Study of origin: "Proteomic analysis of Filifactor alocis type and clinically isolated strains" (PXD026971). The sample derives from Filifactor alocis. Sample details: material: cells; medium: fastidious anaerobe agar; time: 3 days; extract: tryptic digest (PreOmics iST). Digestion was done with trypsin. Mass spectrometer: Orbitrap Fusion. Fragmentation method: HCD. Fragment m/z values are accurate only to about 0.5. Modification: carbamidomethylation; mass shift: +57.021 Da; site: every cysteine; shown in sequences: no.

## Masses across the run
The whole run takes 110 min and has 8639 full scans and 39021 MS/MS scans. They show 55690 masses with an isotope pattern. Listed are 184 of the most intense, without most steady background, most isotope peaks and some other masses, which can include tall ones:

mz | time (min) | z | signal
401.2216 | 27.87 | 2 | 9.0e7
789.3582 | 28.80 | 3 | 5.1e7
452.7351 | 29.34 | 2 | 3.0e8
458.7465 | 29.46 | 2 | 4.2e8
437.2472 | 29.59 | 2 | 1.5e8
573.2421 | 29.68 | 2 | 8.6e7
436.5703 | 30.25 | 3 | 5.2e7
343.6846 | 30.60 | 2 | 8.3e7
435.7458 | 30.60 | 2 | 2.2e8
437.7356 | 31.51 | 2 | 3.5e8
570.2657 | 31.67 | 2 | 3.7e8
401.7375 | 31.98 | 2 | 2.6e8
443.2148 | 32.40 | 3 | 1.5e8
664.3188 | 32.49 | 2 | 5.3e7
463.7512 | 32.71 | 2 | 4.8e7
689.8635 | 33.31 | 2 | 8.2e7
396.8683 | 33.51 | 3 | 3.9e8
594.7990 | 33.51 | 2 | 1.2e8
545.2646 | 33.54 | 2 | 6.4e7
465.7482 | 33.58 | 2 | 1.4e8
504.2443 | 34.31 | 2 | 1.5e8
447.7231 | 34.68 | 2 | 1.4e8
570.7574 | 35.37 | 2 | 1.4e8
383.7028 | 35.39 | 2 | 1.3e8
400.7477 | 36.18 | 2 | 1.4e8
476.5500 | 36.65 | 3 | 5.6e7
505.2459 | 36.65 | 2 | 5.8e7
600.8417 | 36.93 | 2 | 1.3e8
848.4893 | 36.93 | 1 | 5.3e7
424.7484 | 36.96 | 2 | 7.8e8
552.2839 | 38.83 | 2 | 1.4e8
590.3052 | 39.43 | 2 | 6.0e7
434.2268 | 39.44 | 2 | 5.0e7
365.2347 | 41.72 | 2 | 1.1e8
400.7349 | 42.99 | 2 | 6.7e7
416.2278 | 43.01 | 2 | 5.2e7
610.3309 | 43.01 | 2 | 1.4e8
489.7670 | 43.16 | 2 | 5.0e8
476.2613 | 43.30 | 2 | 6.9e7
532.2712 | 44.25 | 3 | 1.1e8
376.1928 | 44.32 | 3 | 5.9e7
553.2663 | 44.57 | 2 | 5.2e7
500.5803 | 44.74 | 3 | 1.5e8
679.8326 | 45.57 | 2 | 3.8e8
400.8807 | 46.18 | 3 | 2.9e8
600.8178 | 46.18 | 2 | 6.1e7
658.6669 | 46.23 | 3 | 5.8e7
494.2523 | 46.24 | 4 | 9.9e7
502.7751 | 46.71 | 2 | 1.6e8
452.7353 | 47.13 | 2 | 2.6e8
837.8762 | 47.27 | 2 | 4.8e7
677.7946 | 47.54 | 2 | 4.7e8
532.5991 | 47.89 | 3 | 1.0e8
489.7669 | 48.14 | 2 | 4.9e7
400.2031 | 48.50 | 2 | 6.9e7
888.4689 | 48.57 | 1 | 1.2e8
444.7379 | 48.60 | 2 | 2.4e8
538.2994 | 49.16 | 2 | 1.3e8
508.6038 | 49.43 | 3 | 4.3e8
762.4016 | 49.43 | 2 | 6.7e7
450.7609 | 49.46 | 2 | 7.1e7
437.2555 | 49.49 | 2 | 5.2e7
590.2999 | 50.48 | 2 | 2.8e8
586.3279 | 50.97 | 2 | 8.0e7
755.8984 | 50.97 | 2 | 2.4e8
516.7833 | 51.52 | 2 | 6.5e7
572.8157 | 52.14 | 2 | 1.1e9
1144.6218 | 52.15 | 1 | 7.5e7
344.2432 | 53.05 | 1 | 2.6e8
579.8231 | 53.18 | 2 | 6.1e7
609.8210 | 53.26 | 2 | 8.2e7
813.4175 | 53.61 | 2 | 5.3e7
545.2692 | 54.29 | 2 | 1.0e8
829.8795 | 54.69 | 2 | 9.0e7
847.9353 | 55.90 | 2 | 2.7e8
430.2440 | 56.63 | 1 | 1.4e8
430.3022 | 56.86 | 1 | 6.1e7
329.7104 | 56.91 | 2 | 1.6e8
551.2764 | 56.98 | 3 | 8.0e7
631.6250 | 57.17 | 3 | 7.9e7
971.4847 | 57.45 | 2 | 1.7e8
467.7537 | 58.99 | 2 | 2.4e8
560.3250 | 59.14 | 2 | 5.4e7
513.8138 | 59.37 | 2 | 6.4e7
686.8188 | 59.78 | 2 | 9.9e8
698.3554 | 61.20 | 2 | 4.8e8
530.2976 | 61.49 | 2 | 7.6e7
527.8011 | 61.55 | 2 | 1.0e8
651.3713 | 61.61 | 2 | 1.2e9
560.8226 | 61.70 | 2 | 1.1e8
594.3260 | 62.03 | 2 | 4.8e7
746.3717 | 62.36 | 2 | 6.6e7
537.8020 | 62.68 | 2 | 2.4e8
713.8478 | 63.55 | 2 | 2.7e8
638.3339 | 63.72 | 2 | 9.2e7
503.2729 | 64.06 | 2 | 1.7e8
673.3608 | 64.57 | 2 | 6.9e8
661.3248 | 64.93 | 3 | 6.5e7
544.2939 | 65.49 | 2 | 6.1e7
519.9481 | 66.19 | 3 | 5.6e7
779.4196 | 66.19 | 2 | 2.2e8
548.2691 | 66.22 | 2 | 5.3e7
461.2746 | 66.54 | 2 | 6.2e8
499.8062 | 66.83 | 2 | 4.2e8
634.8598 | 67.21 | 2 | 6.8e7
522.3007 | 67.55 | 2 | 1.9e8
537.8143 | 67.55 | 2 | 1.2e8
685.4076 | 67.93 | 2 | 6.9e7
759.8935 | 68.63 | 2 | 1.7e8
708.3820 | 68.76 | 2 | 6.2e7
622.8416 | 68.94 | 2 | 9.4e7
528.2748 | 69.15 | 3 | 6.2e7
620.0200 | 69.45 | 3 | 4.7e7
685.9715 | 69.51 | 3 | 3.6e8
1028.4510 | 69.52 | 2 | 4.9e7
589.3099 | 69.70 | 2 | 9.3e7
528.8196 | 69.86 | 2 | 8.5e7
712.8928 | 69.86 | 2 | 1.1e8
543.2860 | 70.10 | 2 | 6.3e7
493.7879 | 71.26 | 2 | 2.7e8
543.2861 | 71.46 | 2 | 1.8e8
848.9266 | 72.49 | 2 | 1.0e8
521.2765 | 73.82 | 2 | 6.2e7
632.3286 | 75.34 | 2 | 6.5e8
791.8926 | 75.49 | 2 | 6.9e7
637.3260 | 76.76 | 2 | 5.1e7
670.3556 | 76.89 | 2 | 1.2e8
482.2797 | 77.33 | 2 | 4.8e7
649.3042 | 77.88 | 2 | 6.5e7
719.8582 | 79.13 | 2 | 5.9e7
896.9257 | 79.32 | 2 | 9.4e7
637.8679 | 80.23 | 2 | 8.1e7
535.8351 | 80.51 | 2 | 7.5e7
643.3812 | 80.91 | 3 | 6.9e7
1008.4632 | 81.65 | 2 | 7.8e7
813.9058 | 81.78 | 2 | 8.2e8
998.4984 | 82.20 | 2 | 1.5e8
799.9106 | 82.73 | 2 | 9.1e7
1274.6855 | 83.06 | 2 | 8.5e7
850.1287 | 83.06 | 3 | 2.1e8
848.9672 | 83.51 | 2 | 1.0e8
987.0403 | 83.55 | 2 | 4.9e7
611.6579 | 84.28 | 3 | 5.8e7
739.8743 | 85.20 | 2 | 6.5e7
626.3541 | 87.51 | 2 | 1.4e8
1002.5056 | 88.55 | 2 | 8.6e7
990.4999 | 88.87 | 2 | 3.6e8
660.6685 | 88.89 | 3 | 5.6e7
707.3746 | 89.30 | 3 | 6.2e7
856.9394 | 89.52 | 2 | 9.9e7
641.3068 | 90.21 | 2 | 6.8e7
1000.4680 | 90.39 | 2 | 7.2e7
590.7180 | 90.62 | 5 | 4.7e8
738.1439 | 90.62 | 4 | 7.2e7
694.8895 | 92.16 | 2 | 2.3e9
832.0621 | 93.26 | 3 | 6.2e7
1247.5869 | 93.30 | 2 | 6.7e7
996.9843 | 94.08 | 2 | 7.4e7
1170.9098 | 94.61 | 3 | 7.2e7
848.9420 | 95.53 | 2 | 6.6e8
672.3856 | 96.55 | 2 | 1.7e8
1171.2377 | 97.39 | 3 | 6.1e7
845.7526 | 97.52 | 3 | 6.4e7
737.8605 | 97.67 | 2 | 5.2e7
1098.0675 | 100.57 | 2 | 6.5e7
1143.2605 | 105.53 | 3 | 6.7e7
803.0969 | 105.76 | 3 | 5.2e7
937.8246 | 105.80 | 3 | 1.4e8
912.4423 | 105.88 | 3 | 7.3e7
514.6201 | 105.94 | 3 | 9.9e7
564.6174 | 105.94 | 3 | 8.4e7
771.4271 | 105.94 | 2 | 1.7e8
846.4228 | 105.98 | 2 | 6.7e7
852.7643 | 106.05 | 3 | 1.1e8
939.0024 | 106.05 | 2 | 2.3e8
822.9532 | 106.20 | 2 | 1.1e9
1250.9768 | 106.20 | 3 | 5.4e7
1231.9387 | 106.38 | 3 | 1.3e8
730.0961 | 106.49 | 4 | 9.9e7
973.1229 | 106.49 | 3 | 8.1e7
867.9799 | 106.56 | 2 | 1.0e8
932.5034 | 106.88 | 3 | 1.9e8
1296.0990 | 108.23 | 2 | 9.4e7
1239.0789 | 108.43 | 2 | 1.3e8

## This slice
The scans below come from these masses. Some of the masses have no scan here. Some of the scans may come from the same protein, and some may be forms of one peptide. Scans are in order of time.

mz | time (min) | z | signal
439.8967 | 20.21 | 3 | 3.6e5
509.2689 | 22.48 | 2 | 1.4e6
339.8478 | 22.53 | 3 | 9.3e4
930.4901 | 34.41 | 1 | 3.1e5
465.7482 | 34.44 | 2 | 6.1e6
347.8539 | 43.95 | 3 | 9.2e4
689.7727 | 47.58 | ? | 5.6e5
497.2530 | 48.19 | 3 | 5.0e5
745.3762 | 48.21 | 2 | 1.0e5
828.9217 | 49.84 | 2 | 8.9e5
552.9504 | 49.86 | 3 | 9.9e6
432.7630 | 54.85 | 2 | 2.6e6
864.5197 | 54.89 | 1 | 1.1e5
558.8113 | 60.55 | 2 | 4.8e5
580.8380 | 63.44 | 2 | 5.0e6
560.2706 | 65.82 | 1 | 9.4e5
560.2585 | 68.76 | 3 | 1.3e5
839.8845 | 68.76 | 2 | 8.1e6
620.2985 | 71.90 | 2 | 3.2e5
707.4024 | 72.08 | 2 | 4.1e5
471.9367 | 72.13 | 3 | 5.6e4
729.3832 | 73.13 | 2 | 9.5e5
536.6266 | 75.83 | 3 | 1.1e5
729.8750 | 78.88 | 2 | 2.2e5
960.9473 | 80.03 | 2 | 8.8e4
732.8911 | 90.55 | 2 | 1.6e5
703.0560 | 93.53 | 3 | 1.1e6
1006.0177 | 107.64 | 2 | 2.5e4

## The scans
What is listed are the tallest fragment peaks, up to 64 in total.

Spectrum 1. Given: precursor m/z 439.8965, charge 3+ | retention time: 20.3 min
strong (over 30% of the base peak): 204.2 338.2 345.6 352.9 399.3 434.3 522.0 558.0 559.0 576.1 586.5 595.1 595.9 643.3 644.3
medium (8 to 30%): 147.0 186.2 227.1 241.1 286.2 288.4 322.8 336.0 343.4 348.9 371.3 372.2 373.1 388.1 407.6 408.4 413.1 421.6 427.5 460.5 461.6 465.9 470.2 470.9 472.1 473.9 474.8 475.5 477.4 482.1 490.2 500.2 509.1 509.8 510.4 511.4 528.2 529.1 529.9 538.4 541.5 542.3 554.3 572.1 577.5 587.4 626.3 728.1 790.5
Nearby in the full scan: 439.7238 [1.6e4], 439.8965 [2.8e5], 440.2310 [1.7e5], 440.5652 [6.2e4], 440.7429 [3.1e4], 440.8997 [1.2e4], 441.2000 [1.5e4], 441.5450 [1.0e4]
Marked peaks: 147.0 is y1; 204.2 is y2; 576.1 is y5; 338.2 is y6^2+; 790.5 is y7; 460.5 is y8^2+; 286.2 is b2; 399.3 is b3; 528.2 is b4; 643.3 is b5; 558.0 is b9^2+; 586.5 is b10^2+; 500.2 is b8^2+ or a4; 644.3 is b5 M+1
Best candidate: REIEDVTRDGK
Posterior probability: 99%
Source protein: Small ribosomal subunit protein uS3 (rpsC, D6GQ66)

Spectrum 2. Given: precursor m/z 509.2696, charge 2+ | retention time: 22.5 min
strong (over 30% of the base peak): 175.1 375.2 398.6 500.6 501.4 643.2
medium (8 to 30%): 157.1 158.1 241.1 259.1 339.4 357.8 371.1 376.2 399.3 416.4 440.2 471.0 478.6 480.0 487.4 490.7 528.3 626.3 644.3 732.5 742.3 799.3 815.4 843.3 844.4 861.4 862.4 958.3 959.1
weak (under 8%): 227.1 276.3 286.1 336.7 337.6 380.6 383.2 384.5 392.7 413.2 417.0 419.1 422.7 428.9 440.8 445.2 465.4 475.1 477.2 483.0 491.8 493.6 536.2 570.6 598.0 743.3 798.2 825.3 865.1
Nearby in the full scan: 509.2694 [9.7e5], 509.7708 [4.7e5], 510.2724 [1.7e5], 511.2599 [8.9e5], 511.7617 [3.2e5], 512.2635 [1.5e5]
Against scan 1, the neutral mass is about 300.14 Da lighter. Recurring here: scan 1's b2, b3, b4 and b5. Moved by the same mass: that scan's y5 to 276.3 (y2 here).
Marked peaks: 175.1 is y1; 276.3 is y2; 375.2 is y3; 732.5 is y6; 861.4 is y7; 286.1 is b2; 399.3 is b3; 528.3 is b4; 643.2 is b5; 742.3 is b6; 843.3 is b7; 157.1 is y1-18; 158.1 is y1-17; 259.1 is y2-17; 626.3 is b5-17; 825.3 is b7-18; 371.1 is a3; 500.6 is prec-18^2+; 376.2 is y3 M+1; 644.3 is b5 M+1; 743.3 is b6 M+1; 844.4 is b7 M+1; 862.4 is y7 M+1
Best candidate: REIEDVTR
Posterior probability: 99%
Source protein: Small ribosomal subunit protein uS3 (rpsC, D6GQ66)

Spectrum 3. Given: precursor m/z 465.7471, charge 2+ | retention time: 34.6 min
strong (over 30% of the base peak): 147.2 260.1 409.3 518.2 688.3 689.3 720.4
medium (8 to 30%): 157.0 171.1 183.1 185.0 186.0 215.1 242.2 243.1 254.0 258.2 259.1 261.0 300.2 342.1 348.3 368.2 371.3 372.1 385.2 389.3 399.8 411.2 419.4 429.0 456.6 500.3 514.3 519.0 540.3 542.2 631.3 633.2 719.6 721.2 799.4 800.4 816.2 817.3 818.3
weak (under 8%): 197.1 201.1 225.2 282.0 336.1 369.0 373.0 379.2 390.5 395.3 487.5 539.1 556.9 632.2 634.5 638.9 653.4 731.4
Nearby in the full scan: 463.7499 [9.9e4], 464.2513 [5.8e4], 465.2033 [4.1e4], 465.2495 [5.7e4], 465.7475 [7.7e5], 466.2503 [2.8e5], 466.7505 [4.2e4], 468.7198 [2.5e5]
Marked peaks: 147.2 is y1; 260.1 is y2; 389.3 is y3; 518.2 is y4; 631.3 is y5; 688.3 is y6; 243.1 is b3; 300.2 is b4; 542.2 is b6; 242.2 is y2-18; 371.3 is y3-18; 500.3 is y4-18; 799.4 is y7-17; 225.2 is b3-18; 282.0 is b4-18; 395.3 is b5-18; 653.4 is b7-18; 215.1 is a3; 456.6 is prec-18^2+; 390.5 is y3 M+1; 632.2 is y5 M+1; 689.3 is y6 M+1
Best candidate: GGQGIEELK
Posterior probability: 98%
Source protein: Small ribosomal subunit protein uS3 (rpsC, D6GQ66)

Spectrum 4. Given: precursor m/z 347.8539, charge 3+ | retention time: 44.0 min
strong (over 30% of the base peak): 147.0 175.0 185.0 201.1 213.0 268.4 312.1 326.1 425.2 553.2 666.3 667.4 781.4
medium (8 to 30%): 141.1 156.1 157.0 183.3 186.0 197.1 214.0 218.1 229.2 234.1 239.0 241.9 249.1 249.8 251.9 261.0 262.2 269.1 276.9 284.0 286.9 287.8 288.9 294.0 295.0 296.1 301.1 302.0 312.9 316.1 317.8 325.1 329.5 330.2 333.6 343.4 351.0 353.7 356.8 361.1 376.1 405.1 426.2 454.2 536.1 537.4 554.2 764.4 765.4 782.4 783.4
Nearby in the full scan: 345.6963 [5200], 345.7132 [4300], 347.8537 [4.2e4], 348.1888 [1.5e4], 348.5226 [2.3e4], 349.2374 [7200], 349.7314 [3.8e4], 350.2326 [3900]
Marked peaks: 175.0 is y1; 312.1 is y2; 425.2 is y3; 213.0 is y3^2+; 553.2 is y4; 185.0 is y4^3+; 666.3 is y5; 333.6 is y5^2+; 781.4 is y6; 261.0 is b2; 376.1 is b3; 426.2 is y3 M+1; 554.2 is y4 M+1; 667.4 is y5 M+1; 782.4 is y6 M+1
Best candidate: YPDLQIHR
Posterior probability: 99%
Source protein: Ribonuclease R (rnr, D6GTG6)

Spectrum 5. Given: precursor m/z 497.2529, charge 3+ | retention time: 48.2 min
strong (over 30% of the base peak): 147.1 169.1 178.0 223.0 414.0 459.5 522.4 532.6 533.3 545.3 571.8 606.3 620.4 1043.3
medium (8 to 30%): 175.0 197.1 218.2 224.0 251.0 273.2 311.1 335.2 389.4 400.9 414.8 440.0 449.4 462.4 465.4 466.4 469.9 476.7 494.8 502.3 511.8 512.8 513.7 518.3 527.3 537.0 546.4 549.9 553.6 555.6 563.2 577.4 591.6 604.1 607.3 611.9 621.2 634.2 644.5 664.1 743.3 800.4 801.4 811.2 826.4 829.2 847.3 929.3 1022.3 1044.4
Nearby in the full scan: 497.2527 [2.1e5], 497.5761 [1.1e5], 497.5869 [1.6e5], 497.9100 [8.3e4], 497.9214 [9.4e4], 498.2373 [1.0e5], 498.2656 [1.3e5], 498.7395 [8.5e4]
Marked peaks: 147.1 is y1; 218.2 is y2; 606.3 is y6; 743.3 is y7; 800.4 is y8; 400.9 is y8^2+; 929.3 is y9; 465.4 is y9^2+; 1043.3 is y10; 522.4 is y10^2+; 571.8 is y11^2+; 620.4 is y12^2+; 414.0 is y12^3+; 664.1 is y13^2+; 251.0 is b2; 223.0 is a2; 607.3 is y6 M+1; 801.4 is y8 M+1; 1044.4 is y10 M+1
Best candidate: YSPVNEGHFGLAAK
Posterior probability: 99%
Source protein: Ribonuclease R (rnr, D6GTG6)

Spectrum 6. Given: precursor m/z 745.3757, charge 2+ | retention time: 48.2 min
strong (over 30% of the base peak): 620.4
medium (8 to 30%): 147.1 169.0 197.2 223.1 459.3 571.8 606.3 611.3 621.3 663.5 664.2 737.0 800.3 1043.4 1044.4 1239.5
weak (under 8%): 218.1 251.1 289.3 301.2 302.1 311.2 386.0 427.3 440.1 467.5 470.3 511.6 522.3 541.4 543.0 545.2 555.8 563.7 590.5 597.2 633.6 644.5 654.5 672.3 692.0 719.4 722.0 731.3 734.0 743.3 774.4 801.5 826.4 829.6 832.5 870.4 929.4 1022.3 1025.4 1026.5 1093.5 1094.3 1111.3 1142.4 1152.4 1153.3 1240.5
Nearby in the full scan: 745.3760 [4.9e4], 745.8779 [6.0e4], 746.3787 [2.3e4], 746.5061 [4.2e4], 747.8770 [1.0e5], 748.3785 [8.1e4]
Same neutral mass as scan 5, in a different charge state and at about the same time. The peaks in common include that scan's y7, y8, y9, y10, y10^2+, y11^2+, y12^2+ and y13^2+.
Marked peaks: 147.1 is y1; 218.1 is y2; 289.3 is y3; 459.3 is y5; 606.3 is y6; 743.3 is y7; 800.3 is y8; 929.4 is y9; 1043.4 is y10; 522.3 is y10^2+; 1142.4 is y11; 571.8 is y11^2+; 1239.5 is y12; 620.4 is y12^2+; 664.2 is y13^2+; 251.1 is b2; 1025.4 is y10-18; 1026.5 is y10-17; 611.3 is y12-18^2+; 672.3 is b6-18; 223.1 is a2; 801.5 is y8 M+1; 1044.4 is y10 M+1; 1240.5 is y12 M+1
Best candidate: YSPVNEGHFGLAAK
Posterior probability: 99%
Source protein: Ribonuclease R (rnr, D6GTG6)

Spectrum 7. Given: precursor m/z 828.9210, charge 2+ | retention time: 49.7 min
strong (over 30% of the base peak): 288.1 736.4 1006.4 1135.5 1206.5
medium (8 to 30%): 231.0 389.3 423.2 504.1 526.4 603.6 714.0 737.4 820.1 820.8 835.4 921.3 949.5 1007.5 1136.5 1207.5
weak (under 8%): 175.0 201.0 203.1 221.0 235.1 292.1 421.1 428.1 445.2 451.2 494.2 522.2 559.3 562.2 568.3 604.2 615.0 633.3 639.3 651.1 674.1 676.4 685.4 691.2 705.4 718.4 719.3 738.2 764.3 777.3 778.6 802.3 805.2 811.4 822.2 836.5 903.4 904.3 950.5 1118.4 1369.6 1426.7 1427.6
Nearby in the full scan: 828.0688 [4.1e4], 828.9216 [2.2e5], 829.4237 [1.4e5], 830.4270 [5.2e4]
Marked peaks: 175.0 is y1; 288.1 is y2; 389.3 is y3; 526.4 is y4; 639.3 is y5; 736.4 is y6; 835.4 is y7; 949.5 is y8; 1006.4 is y9; 1135.5 is y10; 568.3 is y10^2+; 1206.5 is y11; 1426.7 is y13; 714.0 is y13^2+; 778.6 is y14^2+; 231.0 is b2; 451.2 is b4; 522.2 is b5; 651.1 is b6; 822.2 is b8; 921.3 is b9; 718.4 is y6-18; 719.3 is y6-17; 504.1 is b5-18; 633.3 is b6-18; 691.2 is b7-17; 805.2 is b8-17; 903.4 is b9-18; 904.3 is b9-17; 203.1 is a2; 423.2 is a4; 494.2 is a5; 820.1 is prec-18^2+; 820.8 is prec-17^2+; 737.4 is y6 M+1; 836.5 is y7 M+1; 950.5 is y8 M+1; 1007.5 is y9 M+1; 1136.5 is y10 M+1; 1207.5 is y11 M+1; 1427.6 is y13 M+1
Best candidate: TEGYAEGNVPLHTLR
Posterior probability: 99%
Source protein: Small ribosomal subunit protein uS3 (rpsC, D6GQ66)

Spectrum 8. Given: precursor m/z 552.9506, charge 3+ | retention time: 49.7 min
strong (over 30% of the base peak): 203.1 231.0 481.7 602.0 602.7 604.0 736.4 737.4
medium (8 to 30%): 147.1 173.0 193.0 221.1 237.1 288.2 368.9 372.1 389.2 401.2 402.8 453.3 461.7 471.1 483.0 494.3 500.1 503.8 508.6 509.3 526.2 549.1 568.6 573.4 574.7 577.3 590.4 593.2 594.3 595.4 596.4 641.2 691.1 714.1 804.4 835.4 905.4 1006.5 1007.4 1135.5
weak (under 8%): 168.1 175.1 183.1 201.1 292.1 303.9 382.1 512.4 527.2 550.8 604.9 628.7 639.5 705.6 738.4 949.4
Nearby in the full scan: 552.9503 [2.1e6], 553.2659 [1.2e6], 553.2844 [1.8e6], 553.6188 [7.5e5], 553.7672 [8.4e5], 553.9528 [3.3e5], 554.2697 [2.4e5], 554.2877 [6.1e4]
The same neutral mass as scan 7, in a different charge state and at about the same time. The peaks in common include scan 7's y5, y6, y7, y8, y9, y10, y10^2+ and y13^2+.
Marked peaks: 175.1 is y1; 288.2 is y2; 389.2 is y3; 526.2 is y4; 639.5 is y5; 736.4 is y6; 368.9 is y6^2+; 835.4 is y7; 949.4 is y8; 1006.5 is y9; 503.8 is y9^2+; 1135.5 is y10; 568.6 is y10^2+; 604.0 is y11^2+; 714.1 is y13^2+; 231.0 is b2; 461.7 is b9^2+; 203.1 is a2; 402.8 is y11^3+ or b8-18^2+; 737.4 is y6 M+1; 1007.4 is y9 M+1
Best candidate: TEGYAEGNVPLHTLR
Posterior probability: 99%
Source protein: Small ribosomal subunit protein uS3 (rpsC, D6GQ66)

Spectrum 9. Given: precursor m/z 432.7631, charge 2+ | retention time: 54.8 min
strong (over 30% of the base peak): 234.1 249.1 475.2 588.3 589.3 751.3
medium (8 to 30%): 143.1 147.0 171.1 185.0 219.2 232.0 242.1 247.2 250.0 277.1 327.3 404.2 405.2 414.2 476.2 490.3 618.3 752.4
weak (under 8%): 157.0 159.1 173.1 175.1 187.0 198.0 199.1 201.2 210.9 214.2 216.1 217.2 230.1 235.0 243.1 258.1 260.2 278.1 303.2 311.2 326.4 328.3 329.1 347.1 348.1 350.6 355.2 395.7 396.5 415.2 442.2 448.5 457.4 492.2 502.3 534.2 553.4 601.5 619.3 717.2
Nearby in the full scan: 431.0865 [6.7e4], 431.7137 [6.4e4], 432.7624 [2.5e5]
Marked peaks: 147.0 is y1; 234.1 is y2; 404.2 is y4; 475.2 is y5; 588.3 is y6; 751.3 is y7; 277.1 is b2; 216.1 is y2-18; 249.1 is a2; 476.2 is y5 M+1; 589.3 is y6 M+1; 752.4 is y7 M+1
Best candidate: LYLAGISK
Posterior probability: 99%
Source protein: Small ribosomal subunit protein uS3 (rpsC, D6GQ66)

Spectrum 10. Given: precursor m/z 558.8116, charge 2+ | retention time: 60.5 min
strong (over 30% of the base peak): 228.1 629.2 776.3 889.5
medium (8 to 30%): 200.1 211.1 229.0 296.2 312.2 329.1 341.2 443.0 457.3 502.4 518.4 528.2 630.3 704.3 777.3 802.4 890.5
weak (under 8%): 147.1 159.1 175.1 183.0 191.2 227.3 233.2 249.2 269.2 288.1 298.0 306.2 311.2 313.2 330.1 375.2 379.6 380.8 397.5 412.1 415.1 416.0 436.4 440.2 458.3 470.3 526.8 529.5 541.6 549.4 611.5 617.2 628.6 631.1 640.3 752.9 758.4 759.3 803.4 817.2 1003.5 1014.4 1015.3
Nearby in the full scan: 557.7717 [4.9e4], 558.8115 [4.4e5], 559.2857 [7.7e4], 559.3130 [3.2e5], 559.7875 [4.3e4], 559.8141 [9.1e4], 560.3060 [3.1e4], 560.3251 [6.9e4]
Marked peaks: 175.1 is y1; 329.1 is y3; 457.3 is y4; 528.2 is y5; 629.2 is y6; 776.3 is y7; 889.5 is y8; 1003.5 is y9; 502.4 is y9^2+; 228.1 is b2; 341.2 is b3; 311.2 is y3-18; 440.2 is y4-17; 758.4 is y7-18; 211.1 is b2-17; 470.3 is b4-18; 200.1 is a2; 458.3 is y4 M+1; 630.3 is y6 M+1; 777.3 is y7 M+1; 890.5 is y8 M+1
Best candidate: LNIFTAQPGR
Posterior probability: 99%
Source protein: Small ribosomal subunit protein uS3 (rpsC, D6GQ66)

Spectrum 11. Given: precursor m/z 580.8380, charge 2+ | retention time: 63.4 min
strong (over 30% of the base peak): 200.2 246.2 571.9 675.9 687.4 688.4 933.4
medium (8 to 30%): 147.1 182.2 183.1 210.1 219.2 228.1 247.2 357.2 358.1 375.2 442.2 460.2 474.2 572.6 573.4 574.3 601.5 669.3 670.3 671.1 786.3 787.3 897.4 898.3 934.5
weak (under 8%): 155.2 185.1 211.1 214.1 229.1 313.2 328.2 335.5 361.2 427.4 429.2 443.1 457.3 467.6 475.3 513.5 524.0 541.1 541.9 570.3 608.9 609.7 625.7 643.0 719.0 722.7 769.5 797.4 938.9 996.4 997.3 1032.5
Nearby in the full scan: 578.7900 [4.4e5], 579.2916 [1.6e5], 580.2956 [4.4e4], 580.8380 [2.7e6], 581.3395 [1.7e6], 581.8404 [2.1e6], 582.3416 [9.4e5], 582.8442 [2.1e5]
Marked peaks: 147.1 is y1; 246.2 is y2; 573.4 is y5; 687.4 is y6; 933.4 is y8; 1032.5 is y9; 228.1 is b2; 210.1 is b2-18; 570.3 is b5-18; 897.4 is b8-18; 996.4 is b9-18; 200.2 is a2; 357.2 is b3-18 or y3-18; 358.1 is b3-17 or y3-17; 375.2 is b3 or y3; 474.2 is b4 or y4; 669.3 is b6-18 or y6-18; 670.3 is b6-17 or y6-17; 786.3 is b7 or y7; 571.9 is prec-18^2+; 688.4 is y6 M+1; 898.3 is b8-18 M+1; 934.5 is y8 M+1
Best candidate: QVFVNVVEVK
Posterior probability: 99%
Source protein: Small ribosomal subunit protein uS3 (rpsC, D6GQ66)

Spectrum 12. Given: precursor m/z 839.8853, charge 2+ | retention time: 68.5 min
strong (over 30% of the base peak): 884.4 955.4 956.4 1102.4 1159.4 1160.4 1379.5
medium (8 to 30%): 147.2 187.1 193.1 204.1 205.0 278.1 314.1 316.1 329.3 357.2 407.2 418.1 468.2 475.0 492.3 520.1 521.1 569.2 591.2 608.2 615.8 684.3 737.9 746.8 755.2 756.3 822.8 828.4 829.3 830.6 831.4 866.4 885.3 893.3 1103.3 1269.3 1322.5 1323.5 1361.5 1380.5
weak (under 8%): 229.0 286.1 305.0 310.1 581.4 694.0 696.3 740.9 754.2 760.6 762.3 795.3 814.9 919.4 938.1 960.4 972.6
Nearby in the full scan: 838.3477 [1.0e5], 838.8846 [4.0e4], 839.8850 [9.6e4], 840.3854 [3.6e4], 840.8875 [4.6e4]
Marked peaks: 147.2 is y1; 204.1 is y2; 468.2 is y4; 569.2 is y5; 684.3 is y6; 755.2 is y7; 884.4 is y8; 955.4 is y9; 1102.4 is y10; 1159.4 is y11; 1322.5 is y12; 1379.5 is y13; 746.8 is y14^2+; 357.2 is b4; 520.1 is b5; 795.3 is b8; 866.4 is y8-18; 1361.5 is y13-18; 737.9 is y14-18^2+; 492.3 is a5; 696.3 is a7; 187.1 is b2 or y2-17; 756.3 is y7 M+1; 885.3 is y8 M+1; 956.4 is y9 M+1; 1103.3 is y10 M+1; 1160.4 is y11 M+1; 1323.5 is y12 M+1; 1380.5 is y13 M+1
Best candidate: ADIGYGFAEADTTYGK
Posterior probability: 99%
Source protein: Small ribosomal subunit protein uS3 (rpsC, D6GQ66)

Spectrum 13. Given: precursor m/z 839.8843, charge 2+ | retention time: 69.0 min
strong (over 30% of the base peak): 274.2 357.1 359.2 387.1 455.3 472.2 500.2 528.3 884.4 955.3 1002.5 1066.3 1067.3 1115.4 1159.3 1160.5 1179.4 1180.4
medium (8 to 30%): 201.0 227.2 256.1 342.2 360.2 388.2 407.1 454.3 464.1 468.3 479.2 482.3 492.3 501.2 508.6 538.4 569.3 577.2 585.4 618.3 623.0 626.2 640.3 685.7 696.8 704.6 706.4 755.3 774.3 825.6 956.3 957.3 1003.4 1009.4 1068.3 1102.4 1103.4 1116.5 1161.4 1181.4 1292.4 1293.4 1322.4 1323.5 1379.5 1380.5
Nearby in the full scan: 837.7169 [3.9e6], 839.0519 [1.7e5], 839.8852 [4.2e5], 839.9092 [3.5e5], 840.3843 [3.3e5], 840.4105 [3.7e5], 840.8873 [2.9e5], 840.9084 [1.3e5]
The same precursor as scan 12 and at about the same time. Shared peaks include scan 12's y5, y7, y8, y9, y10, y11, y12 and y13.
Marked peaks: 468.3 is y4; 569.3 is y5; 755.3 is y7; 884.4 is y8; 955.3 is y9; 1102.4 is y10; 1159.3 is y11; 1322.4 is y12; 1379.5 is y13; 357.1 is b4; 577.2 is b6; 956.3 is y9 M+1; 1103.4 is y10 M+1; 1323.5 is y12 M+1; 1380.5 is y13 M+1
Best candidate: ADIGYGFAEADTTYGK
Posterior probability: 90%
Source protein: Small ribosomal subunit protein uS3 (rpsC, D6GQ66)

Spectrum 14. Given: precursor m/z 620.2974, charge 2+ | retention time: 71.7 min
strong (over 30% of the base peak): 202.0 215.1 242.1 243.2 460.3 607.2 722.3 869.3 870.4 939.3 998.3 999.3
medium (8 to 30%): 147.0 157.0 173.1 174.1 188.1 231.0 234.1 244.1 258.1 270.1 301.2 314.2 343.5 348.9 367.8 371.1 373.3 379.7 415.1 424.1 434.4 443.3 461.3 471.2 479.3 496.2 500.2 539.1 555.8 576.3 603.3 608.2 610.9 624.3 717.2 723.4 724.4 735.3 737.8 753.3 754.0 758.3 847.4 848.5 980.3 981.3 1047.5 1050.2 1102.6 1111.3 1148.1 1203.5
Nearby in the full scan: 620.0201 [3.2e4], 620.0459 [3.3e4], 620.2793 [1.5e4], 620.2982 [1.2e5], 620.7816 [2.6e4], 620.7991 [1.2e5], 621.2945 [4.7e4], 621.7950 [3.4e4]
Marked peaks: 147.0 is y1; 234.1 is y2; 460.3 is y4; 607.2 is y5; 722.3 is y6; 869.3 is y7; 998.3 is y8; 242.1 is b3; 371.1 is b4; 500.2 is b5-18; 461.3 is y4 M+1; 608.2 is y5 M+1; 723.4 is y6 M+1; 870.4 is y7 M+1; 999.3 is y8 M+1
Best candidate: GAIEFDFPESK
Posterior probability: 99%
Source protein: Ribonuclease R (rnr, D6GTG6)

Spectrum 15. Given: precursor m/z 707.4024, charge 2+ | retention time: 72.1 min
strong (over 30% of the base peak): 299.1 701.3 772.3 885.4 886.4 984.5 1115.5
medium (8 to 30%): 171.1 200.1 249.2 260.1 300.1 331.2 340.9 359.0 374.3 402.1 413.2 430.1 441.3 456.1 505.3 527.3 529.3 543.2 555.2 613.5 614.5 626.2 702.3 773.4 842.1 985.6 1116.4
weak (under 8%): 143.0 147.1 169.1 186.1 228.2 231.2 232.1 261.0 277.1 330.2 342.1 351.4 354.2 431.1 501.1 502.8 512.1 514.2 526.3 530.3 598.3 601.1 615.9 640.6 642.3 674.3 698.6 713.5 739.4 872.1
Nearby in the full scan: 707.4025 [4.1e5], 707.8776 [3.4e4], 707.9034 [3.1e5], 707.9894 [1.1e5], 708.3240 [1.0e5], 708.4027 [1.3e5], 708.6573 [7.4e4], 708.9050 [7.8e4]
Marked peaks: 147.1 is y1; 374.3 is y3; 505.3 is y4; 701.3 is y6; 772.3 is y7; 885.4 is y8; 984.5 is y9; 1115.5 is y10; 171.1 is b2; 299.1 is b3; 430.1 is b4; 529.3 is b5; 642.3 is b6; 713.5 is b7; 228.2 is y2-18; 413.2 is b4-17; 512.1 is b5-17; 143.0 is a2; 402.1 is a4; 501.1 is a5; 431.1 is b4 M+1; 530.3 is b5 M+1; 702.3 is y6 M+1; 773.4 is y7 M+1; 886.4 is y8 M+1; 985.6 is y9 M+1; 1116.4 is y10 M+1
Best candidate: VAQMVIAPVMQVK
Posterior probability: 99%
Source protein: Deoxyuridine 5'-triphosphate nucleotidohydrolase (dut, D6GS94)

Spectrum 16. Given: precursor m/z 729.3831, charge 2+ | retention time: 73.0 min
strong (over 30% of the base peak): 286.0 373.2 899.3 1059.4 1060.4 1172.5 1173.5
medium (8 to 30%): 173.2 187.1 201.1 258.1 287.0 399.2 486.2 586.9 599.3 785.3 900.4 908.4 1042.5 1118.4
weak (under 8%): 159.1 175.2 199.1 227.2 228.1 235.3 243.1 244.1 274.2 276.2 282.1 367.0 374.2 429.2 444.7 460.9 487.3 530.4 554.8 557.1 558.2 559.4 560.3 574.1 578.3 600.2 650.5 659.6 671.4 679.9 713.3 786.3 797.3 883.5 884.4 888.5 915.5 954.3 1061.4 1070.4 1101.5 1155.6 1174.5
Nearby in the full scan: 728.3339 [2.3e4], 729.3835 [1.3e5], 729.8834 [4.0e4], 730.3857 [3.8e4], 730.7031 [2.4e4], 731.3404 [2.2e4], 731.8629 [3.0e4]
Marked peaks: 276.2 is y2; 373.2 is y3; 486.2 is y4; 599.3 is y5; 785.3 is y7; 899.3 is y8; 1059.4 is y9; 1172.5 is y10; 586.9 is y10^2+; 679.9 is y11^2+; 286.0 is b2; 399.2 is b3; 1042.5 is y9-17; 1155.6 is y10-17; 713.3 is b6-17; 954.3 is b8-18; 258.1 is a2 or y2-18; 159.1 is immonium W; 374.2 is y3 M+1; 487.3 is y4 M+1; 600.2 is y5 M+1; 786.3 is y7 M+1; 900.4 is y8 M+1; 1060.4 is y9 M+1; 1173.5 is y10 M+1
Best candidate: VWICNGEILPTR
Posterior probability: 99%
Source protein: Small ribosomal subunit protein uS3 (rpsC, D6GQ66)

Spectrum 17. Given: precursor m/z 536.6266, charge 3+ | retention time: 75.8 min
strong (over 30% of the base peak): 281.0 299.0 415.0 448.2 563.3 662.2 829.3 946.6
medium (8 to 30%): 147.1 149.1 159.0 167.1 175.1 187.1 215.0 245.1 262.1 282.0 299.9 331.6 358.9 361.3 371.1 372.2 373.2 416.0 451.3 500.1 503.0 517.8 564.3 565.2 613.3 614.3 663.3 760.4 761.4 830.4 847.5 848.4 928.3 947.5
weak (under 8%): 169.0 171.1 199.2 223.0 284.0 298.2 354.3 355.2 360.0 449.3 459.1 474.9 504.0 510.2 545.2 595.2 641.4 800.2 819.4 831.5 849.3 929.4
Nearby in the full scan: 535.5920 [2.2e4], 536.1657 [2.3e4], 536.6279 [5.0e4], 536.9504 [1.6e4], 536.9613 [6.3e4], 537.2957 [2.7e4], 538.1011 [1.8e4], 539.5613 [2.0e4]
Marked peaks: 175.1 is y1; 262.1 is y2; 361.3 is y3; 448.2 is y4; 563.3 is y5; 662.2 is y6; 331.6 is y6^2+; 848.4 is y8; 371.1 is b3; 500.1 is b4; 613.3 is b5; 760.4 is b6; 847.5 is b7; 946.6 is b8; 245.1 is y2-17; 545.2 is y5-18; 354.3 is b3-17; 449.3 is y4 M+1; 564.3 is y5 M+1; 614.3 is b5 M+1; 663.3 is y6 M+1; 849.3 is y8 M+1; 947.5 is b8 M+1
Best candidate: KIEELFSVVDSVSR
Posterior probability: 99%
Source protein: Ribonuclease R (rnr, D6GTG6)

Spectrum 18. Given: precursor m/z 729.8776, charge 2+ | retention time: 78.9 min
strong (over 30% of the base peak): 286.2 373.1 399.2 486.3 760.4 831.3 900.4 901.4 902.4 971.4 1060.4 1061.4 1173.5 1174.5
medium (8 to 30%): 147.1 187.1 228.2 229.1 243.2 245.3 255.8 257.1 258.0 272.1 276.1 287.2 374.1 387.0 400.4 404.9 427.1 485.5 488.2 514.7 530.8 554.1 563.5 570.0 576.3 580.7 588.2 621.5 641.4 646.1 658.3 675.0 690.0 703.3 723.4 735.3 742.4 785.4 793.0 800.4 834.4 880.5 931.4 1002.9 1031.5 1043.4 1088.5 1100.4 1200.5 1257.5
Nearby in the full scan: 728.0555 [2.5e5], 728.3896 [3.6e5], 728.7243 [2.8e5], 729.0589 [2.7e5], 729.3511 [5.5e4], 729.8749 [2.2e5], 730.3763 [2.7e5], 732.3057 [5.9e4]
Compared with scan 16, the neutral mass is about 0.99 Da heavier. Recurring here: scan 16's b2, b3, y2, y3, y4 and y7.
Marked peaks: 276.1 is y2; 373.1 is y3; 486.3 is y4; 785.4 is y7; 900.4 is y8; 1060.4 is y9; 530.8 is y9^2+; 1173.5 is y10; 286.2 is b2; 399.2 is b3; 1043.4 is y9-17; 703.3 is a6; 258.0 is a2 or y2-18; 374.1 is y3 M+1; 400.4 is b3 M+1; 1174.5 is y10 M+1
Best candidate: VWICN(+0.98)GEILPTR
Posterior probability: 98%
Source protein: Small ribosomal subunit protein uS3 (rpsC, D6GQ66)

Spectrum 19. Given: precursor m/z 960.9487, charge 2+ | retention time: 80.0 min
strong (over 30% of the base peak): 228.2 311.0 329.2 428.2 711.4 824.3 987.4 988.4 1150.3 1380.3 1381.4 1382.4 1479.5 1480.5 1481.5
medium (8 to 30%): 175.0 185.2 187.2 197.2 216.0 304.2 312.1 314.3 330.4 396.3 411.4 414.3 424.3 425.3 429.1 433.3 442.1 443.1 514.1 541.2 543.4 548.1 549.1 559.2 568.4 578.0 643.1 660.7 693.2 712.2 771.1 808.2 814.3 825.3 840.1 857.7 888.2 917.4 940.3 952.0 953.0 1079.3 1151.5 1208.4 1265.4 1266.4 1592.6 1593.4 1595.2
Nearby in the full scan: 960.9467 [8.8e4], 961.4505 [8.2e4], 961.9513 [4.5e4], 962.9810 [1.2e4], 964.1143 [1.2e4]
Marked peaks: 175.0 is y1; 304.2 is y2; 433.3 is y3; 548.1 is y4; 711.4 is y5; 824.3 is y6; 987.4 is y7; 1150.3 is y8; 1265.4 is y9; 1380.3 is y10; 1479.5 is y11; 1592.6 is y12; 228.2 is b2; 329.2 is b3; 442.1 is b4; 541.2 is b5; 771.1 is b7; 693.2 is y5-18; 311.0 is b3-18; 424.3 is b4-18; 917.4 is b8-17; 1079.3 is b9-18; 414.3 is a4; 952.0 is prec-18^2+; 712.2 is y5 M+1; 825.3 is y6 M+1; 988.4 is y7 M+1; 1151.5 is y8 M+1; 1266.4 is y9 M+1; 1381.4 is y10 M+1; 1480.5 is y11 M+1; 1593.4 is y12 M+1
Best candidate: INTLVDDYYIYDEER
Posterior probability: 99%
Source protein: Ribonuclease R (rnr, D6GTG6)

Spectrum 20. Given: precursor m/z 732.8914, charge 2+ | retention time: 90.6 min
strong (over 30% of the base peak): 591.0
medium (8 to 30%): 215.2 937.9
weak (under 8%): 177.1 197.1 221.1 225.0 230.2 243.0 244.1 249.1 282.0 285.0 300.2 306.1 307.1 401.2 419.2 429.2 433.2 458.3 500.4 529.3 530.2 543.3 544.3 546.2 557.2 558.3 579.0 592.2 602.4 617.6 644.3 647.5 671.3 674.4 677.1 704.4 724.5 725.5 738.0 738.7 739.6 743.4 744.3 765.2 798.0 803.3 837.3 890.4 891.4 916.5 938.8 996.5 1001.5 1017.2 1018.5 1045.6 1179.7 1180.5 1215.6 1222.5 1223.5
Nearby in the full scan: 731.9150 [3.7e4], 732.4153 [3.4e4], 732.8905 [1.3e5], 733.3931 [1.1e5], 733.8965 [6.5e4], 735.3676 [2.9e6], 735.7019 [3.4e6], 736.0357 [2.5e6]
Marked peaks: 244.1 is y2; 644.3 is y6; 890.4 is y8; 1018.5 is y9; 1222.5 is y11; 300.2 is b3; 725.5 is y7-18; 225.0 is b2-18; 429.2 is b4-18; 557.2 is b5-18; 704.4 is b6-18; 215.2 is a2; 891.4 is y8 M+1; 1223.5 is y11 M+1
Best candidate: EIGFQFVDAITKP
Posterior probability: 99%
Source protein: Ribonuclease R (rnr, D6GTG6)

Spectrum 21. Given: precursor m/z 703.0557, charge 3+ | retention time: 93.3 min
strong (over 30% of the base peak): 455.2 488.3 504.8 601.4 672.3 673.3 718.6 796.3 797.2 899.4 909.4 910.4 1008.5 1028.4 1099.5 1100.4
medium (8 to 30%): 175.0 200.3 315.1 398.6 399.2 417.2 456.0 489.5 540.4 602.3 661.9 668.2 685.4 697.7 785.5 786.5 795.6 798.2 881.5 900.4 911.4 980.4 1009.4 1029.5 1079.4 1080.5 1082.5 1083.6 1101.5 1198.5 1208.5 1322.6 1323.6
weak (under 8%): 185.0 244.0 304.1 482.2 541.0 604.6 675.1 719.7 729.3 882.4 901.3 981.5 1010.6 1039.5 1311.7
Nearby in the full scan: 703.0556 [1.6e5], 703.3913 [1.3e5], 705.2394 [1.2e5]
Marked peaks: 175.0 is y1; 304.1 is y2; 417.2 is y3; 488.3 is y4; 601.4 is y5; 672.3 is y6; 785.5 is y7; 899.4 is y8; 1028.4 is y9; 1099.5 is y10; 1198.5 is y11; 1311.7 is y12; 482.2 is b4; 668.2 is b6; 796.3 is b7; 398.6 is b7^2+; 909.4 is b8; 455.2 is b8^2+; 1008.5 is b9; 504.8 is b9^2+; 1079.4 is b10; 540.4 is b10^2+; 1208.5 is b11; 604.6 is b11^2+; 1322.6 is b12; 661.9 is b12^2+; 718.6 is b13^2+; 1082.5 is y10-17; 881.5 is y8-18 or a8; 602.3 is y5 M+1; 673.3 is y6 M+1; 786.5 is y7 M+1; 797.2 is b7 M+1; 900.4 is y8 M+1; 910.4 is b8 M+1; 1009.4 is b9 M+1; 1029.5 is y9 M+1; 1080.5 is b10 M+1; 1083.6 is y10-17 M+1; 1323.6 is b12 M+1
Best candidate: RPEVDAQLVAENIALALER
Posterior probability: 99%
Source protein: Small ribosomal subunit protein uS3 (rpsC, D6GQ66)

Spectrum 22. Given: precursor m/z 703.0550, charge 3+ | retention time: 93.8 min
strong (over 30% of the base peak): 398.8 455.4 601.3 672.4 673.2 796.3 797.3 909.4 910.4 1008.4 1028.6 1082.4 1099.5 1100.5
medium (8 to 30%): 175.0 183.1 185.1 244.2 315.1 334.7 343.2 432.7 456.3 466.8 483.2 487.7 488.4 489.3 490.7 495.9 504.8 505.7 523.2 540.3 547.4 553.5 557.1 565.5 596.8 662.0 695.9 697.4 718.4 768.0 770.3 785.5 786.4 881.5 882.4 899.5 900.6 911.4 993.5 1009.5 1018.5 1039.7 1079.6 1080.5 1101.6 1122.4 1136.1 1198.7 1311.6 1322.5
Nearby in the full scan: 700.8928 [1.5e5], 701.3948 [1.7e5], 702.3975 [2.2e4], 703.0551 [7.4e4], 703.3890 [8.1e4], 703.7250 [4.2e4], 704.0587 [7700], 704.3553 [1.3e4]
The same precursor as scan 21 and at about the same time. Recurring here: scan 21's y5, y6, y7, y8, y9, y10, y11 and y12.
Marked peaks: 175.0 is y1; 488.4 is y4; 601.3 is y5; 672.4 is y6; 785.5 is y7; 899.5 is y8; 1028.6 is y9; 1099.5 is y10; 1198.7 is y11; 1311.6 is y12; 334.7 is b6^2+; 796.3 is b7; 398.8 is b7^2+; 909.4 is b8; 455.4 is b8^2+; 1008.4 is b9; 504.8 is b9^2+; 1079.6 is b10; 540.3 is b10^2+; 1322.5 is b12; 662.0 is b12^2+; 718.4 is b13^2+; 495.9 is b9-18^2+; 881.5 is y8-18 or a8; 697.4 is prec-18^3+; 673.2 is y6 M+1; 797.3 is b7 M+1; 900.6 is y8 M+1; 910.4 is b8 M+1; 1009.5 is b9 M+1; 1080.5 is b10 M+1; 1100.5 is y10 M+1
Best candidate: RPEVDAQLVAENIALALER
Posterior probability: 99%
Source protein: Small ribosomal subunit protein uS3 (rpsC, D6GQ66)

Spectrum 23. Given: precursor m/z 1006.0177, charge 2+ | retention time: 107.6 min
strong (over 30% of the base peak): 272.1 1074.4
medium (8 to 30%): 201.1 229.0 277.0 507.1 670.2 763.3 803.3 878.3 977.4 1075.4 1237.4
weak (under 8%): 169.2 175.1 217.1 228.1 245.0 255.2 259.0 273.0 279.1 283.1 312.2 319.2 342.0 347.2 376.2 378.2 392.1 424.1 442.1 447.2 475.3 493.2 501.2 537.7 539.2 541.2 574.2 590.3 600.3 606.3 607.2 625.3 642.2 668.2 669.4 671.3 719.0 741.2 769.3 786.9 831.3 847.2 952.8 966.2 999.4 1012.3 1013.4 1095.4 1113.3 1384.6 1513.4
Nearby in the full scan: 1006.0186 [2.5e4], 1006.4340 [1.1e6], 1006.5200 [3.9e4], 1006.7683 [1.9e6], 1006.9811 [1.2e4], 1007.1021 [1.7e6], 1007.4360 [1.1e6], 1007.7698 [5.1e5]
Marked peaks: nothing assigned
Best candidate: none found

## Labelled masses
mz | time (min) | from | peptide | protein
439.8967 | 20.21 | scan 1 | REIEDVTRDGK | rpsC
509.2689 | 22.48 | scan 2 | REIEDVTR | rpsC
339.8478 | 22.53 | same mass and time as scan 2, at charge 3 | REIEDVTR | rpsC
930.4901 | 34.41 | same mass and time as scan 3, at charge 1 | GGQGIEELK | rpsC
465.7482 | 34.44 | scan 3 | GGQGIEELK | rpsC
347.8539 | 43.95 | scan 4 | YPDLQIHR | rnr
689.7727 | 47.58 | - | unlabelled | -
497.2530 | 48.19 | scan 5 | YSPVNEGHFGLAAK | rnr
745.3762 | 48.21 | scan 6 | YSPVNEGHFGLAAK | rnr
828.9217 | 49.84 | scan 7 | TEGYAEGNVPLHTLR | rpsC
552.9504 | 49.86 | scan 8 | TEGYAEGNVPLHTLR | rpsC
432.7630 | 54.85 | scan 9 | LYLAGISK | rpsC
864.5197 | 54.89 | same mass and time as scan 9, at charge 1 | LYLAGISK | rpsC
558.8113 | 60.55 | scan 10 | LNIFTAQPGR | rpsC
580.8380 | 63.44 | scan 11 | QVFVNVVEVK | rpsC
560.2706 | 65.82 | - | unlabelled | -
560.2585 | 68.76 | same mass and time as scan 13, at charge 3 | ADIGYGFAEADTTYGK | rpsC
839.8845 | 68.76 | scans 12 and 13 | ADIGYGFAEADTTYGK | rpsC
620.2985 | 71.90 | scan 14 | GAIEFDFPESK | rnr
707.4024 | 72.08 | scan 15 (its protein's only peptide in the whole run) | VAQMVIAPVMQVK | dut (rests on one peptide)
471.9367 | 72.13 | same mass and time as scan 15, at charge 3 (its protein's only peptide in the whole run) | VAQMVIAPVMQVK | dut (rests on one peptide)
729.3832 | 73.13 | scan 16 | VWICNGEILPTR | rpsC
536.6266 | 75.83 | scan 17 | KIEELFSVVDSVSR | rnr
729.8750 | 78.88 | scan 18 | VWICN(+0.98)GEILPTR | rpsC
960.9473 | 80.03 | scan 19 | INTLVDDYYIYDEER | rnr
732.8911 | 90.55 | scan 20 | EIGFQFVDAITKP | rnr
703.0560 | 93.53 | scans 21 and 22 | RPEVDAQLVAENIALALER | rpsC
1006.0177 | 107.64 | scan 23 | unlabelled | -

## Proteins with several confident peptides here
- Scans 1, 2, 3, 7, 8, 9, 10, 11, 12, 13, 16, 18, 21 and 22: 10 peptides of Small ribosomal subunit protein uS3 (rpsC, D6GQ66). These scans cover residues 47-54, 66-75, 80-88, 99-127, 166-196, 201-212 and 217-227 of its 265 residues.
- Scans 4, 5, 6, 14, 17, 19 and 20: 6 peptides of Ribonuclease R (rnr, D6GTG6). These scans cover residues 409-419, 533-546, 558-565, 579-592, 651-665 and 696-708 of its 708 residues.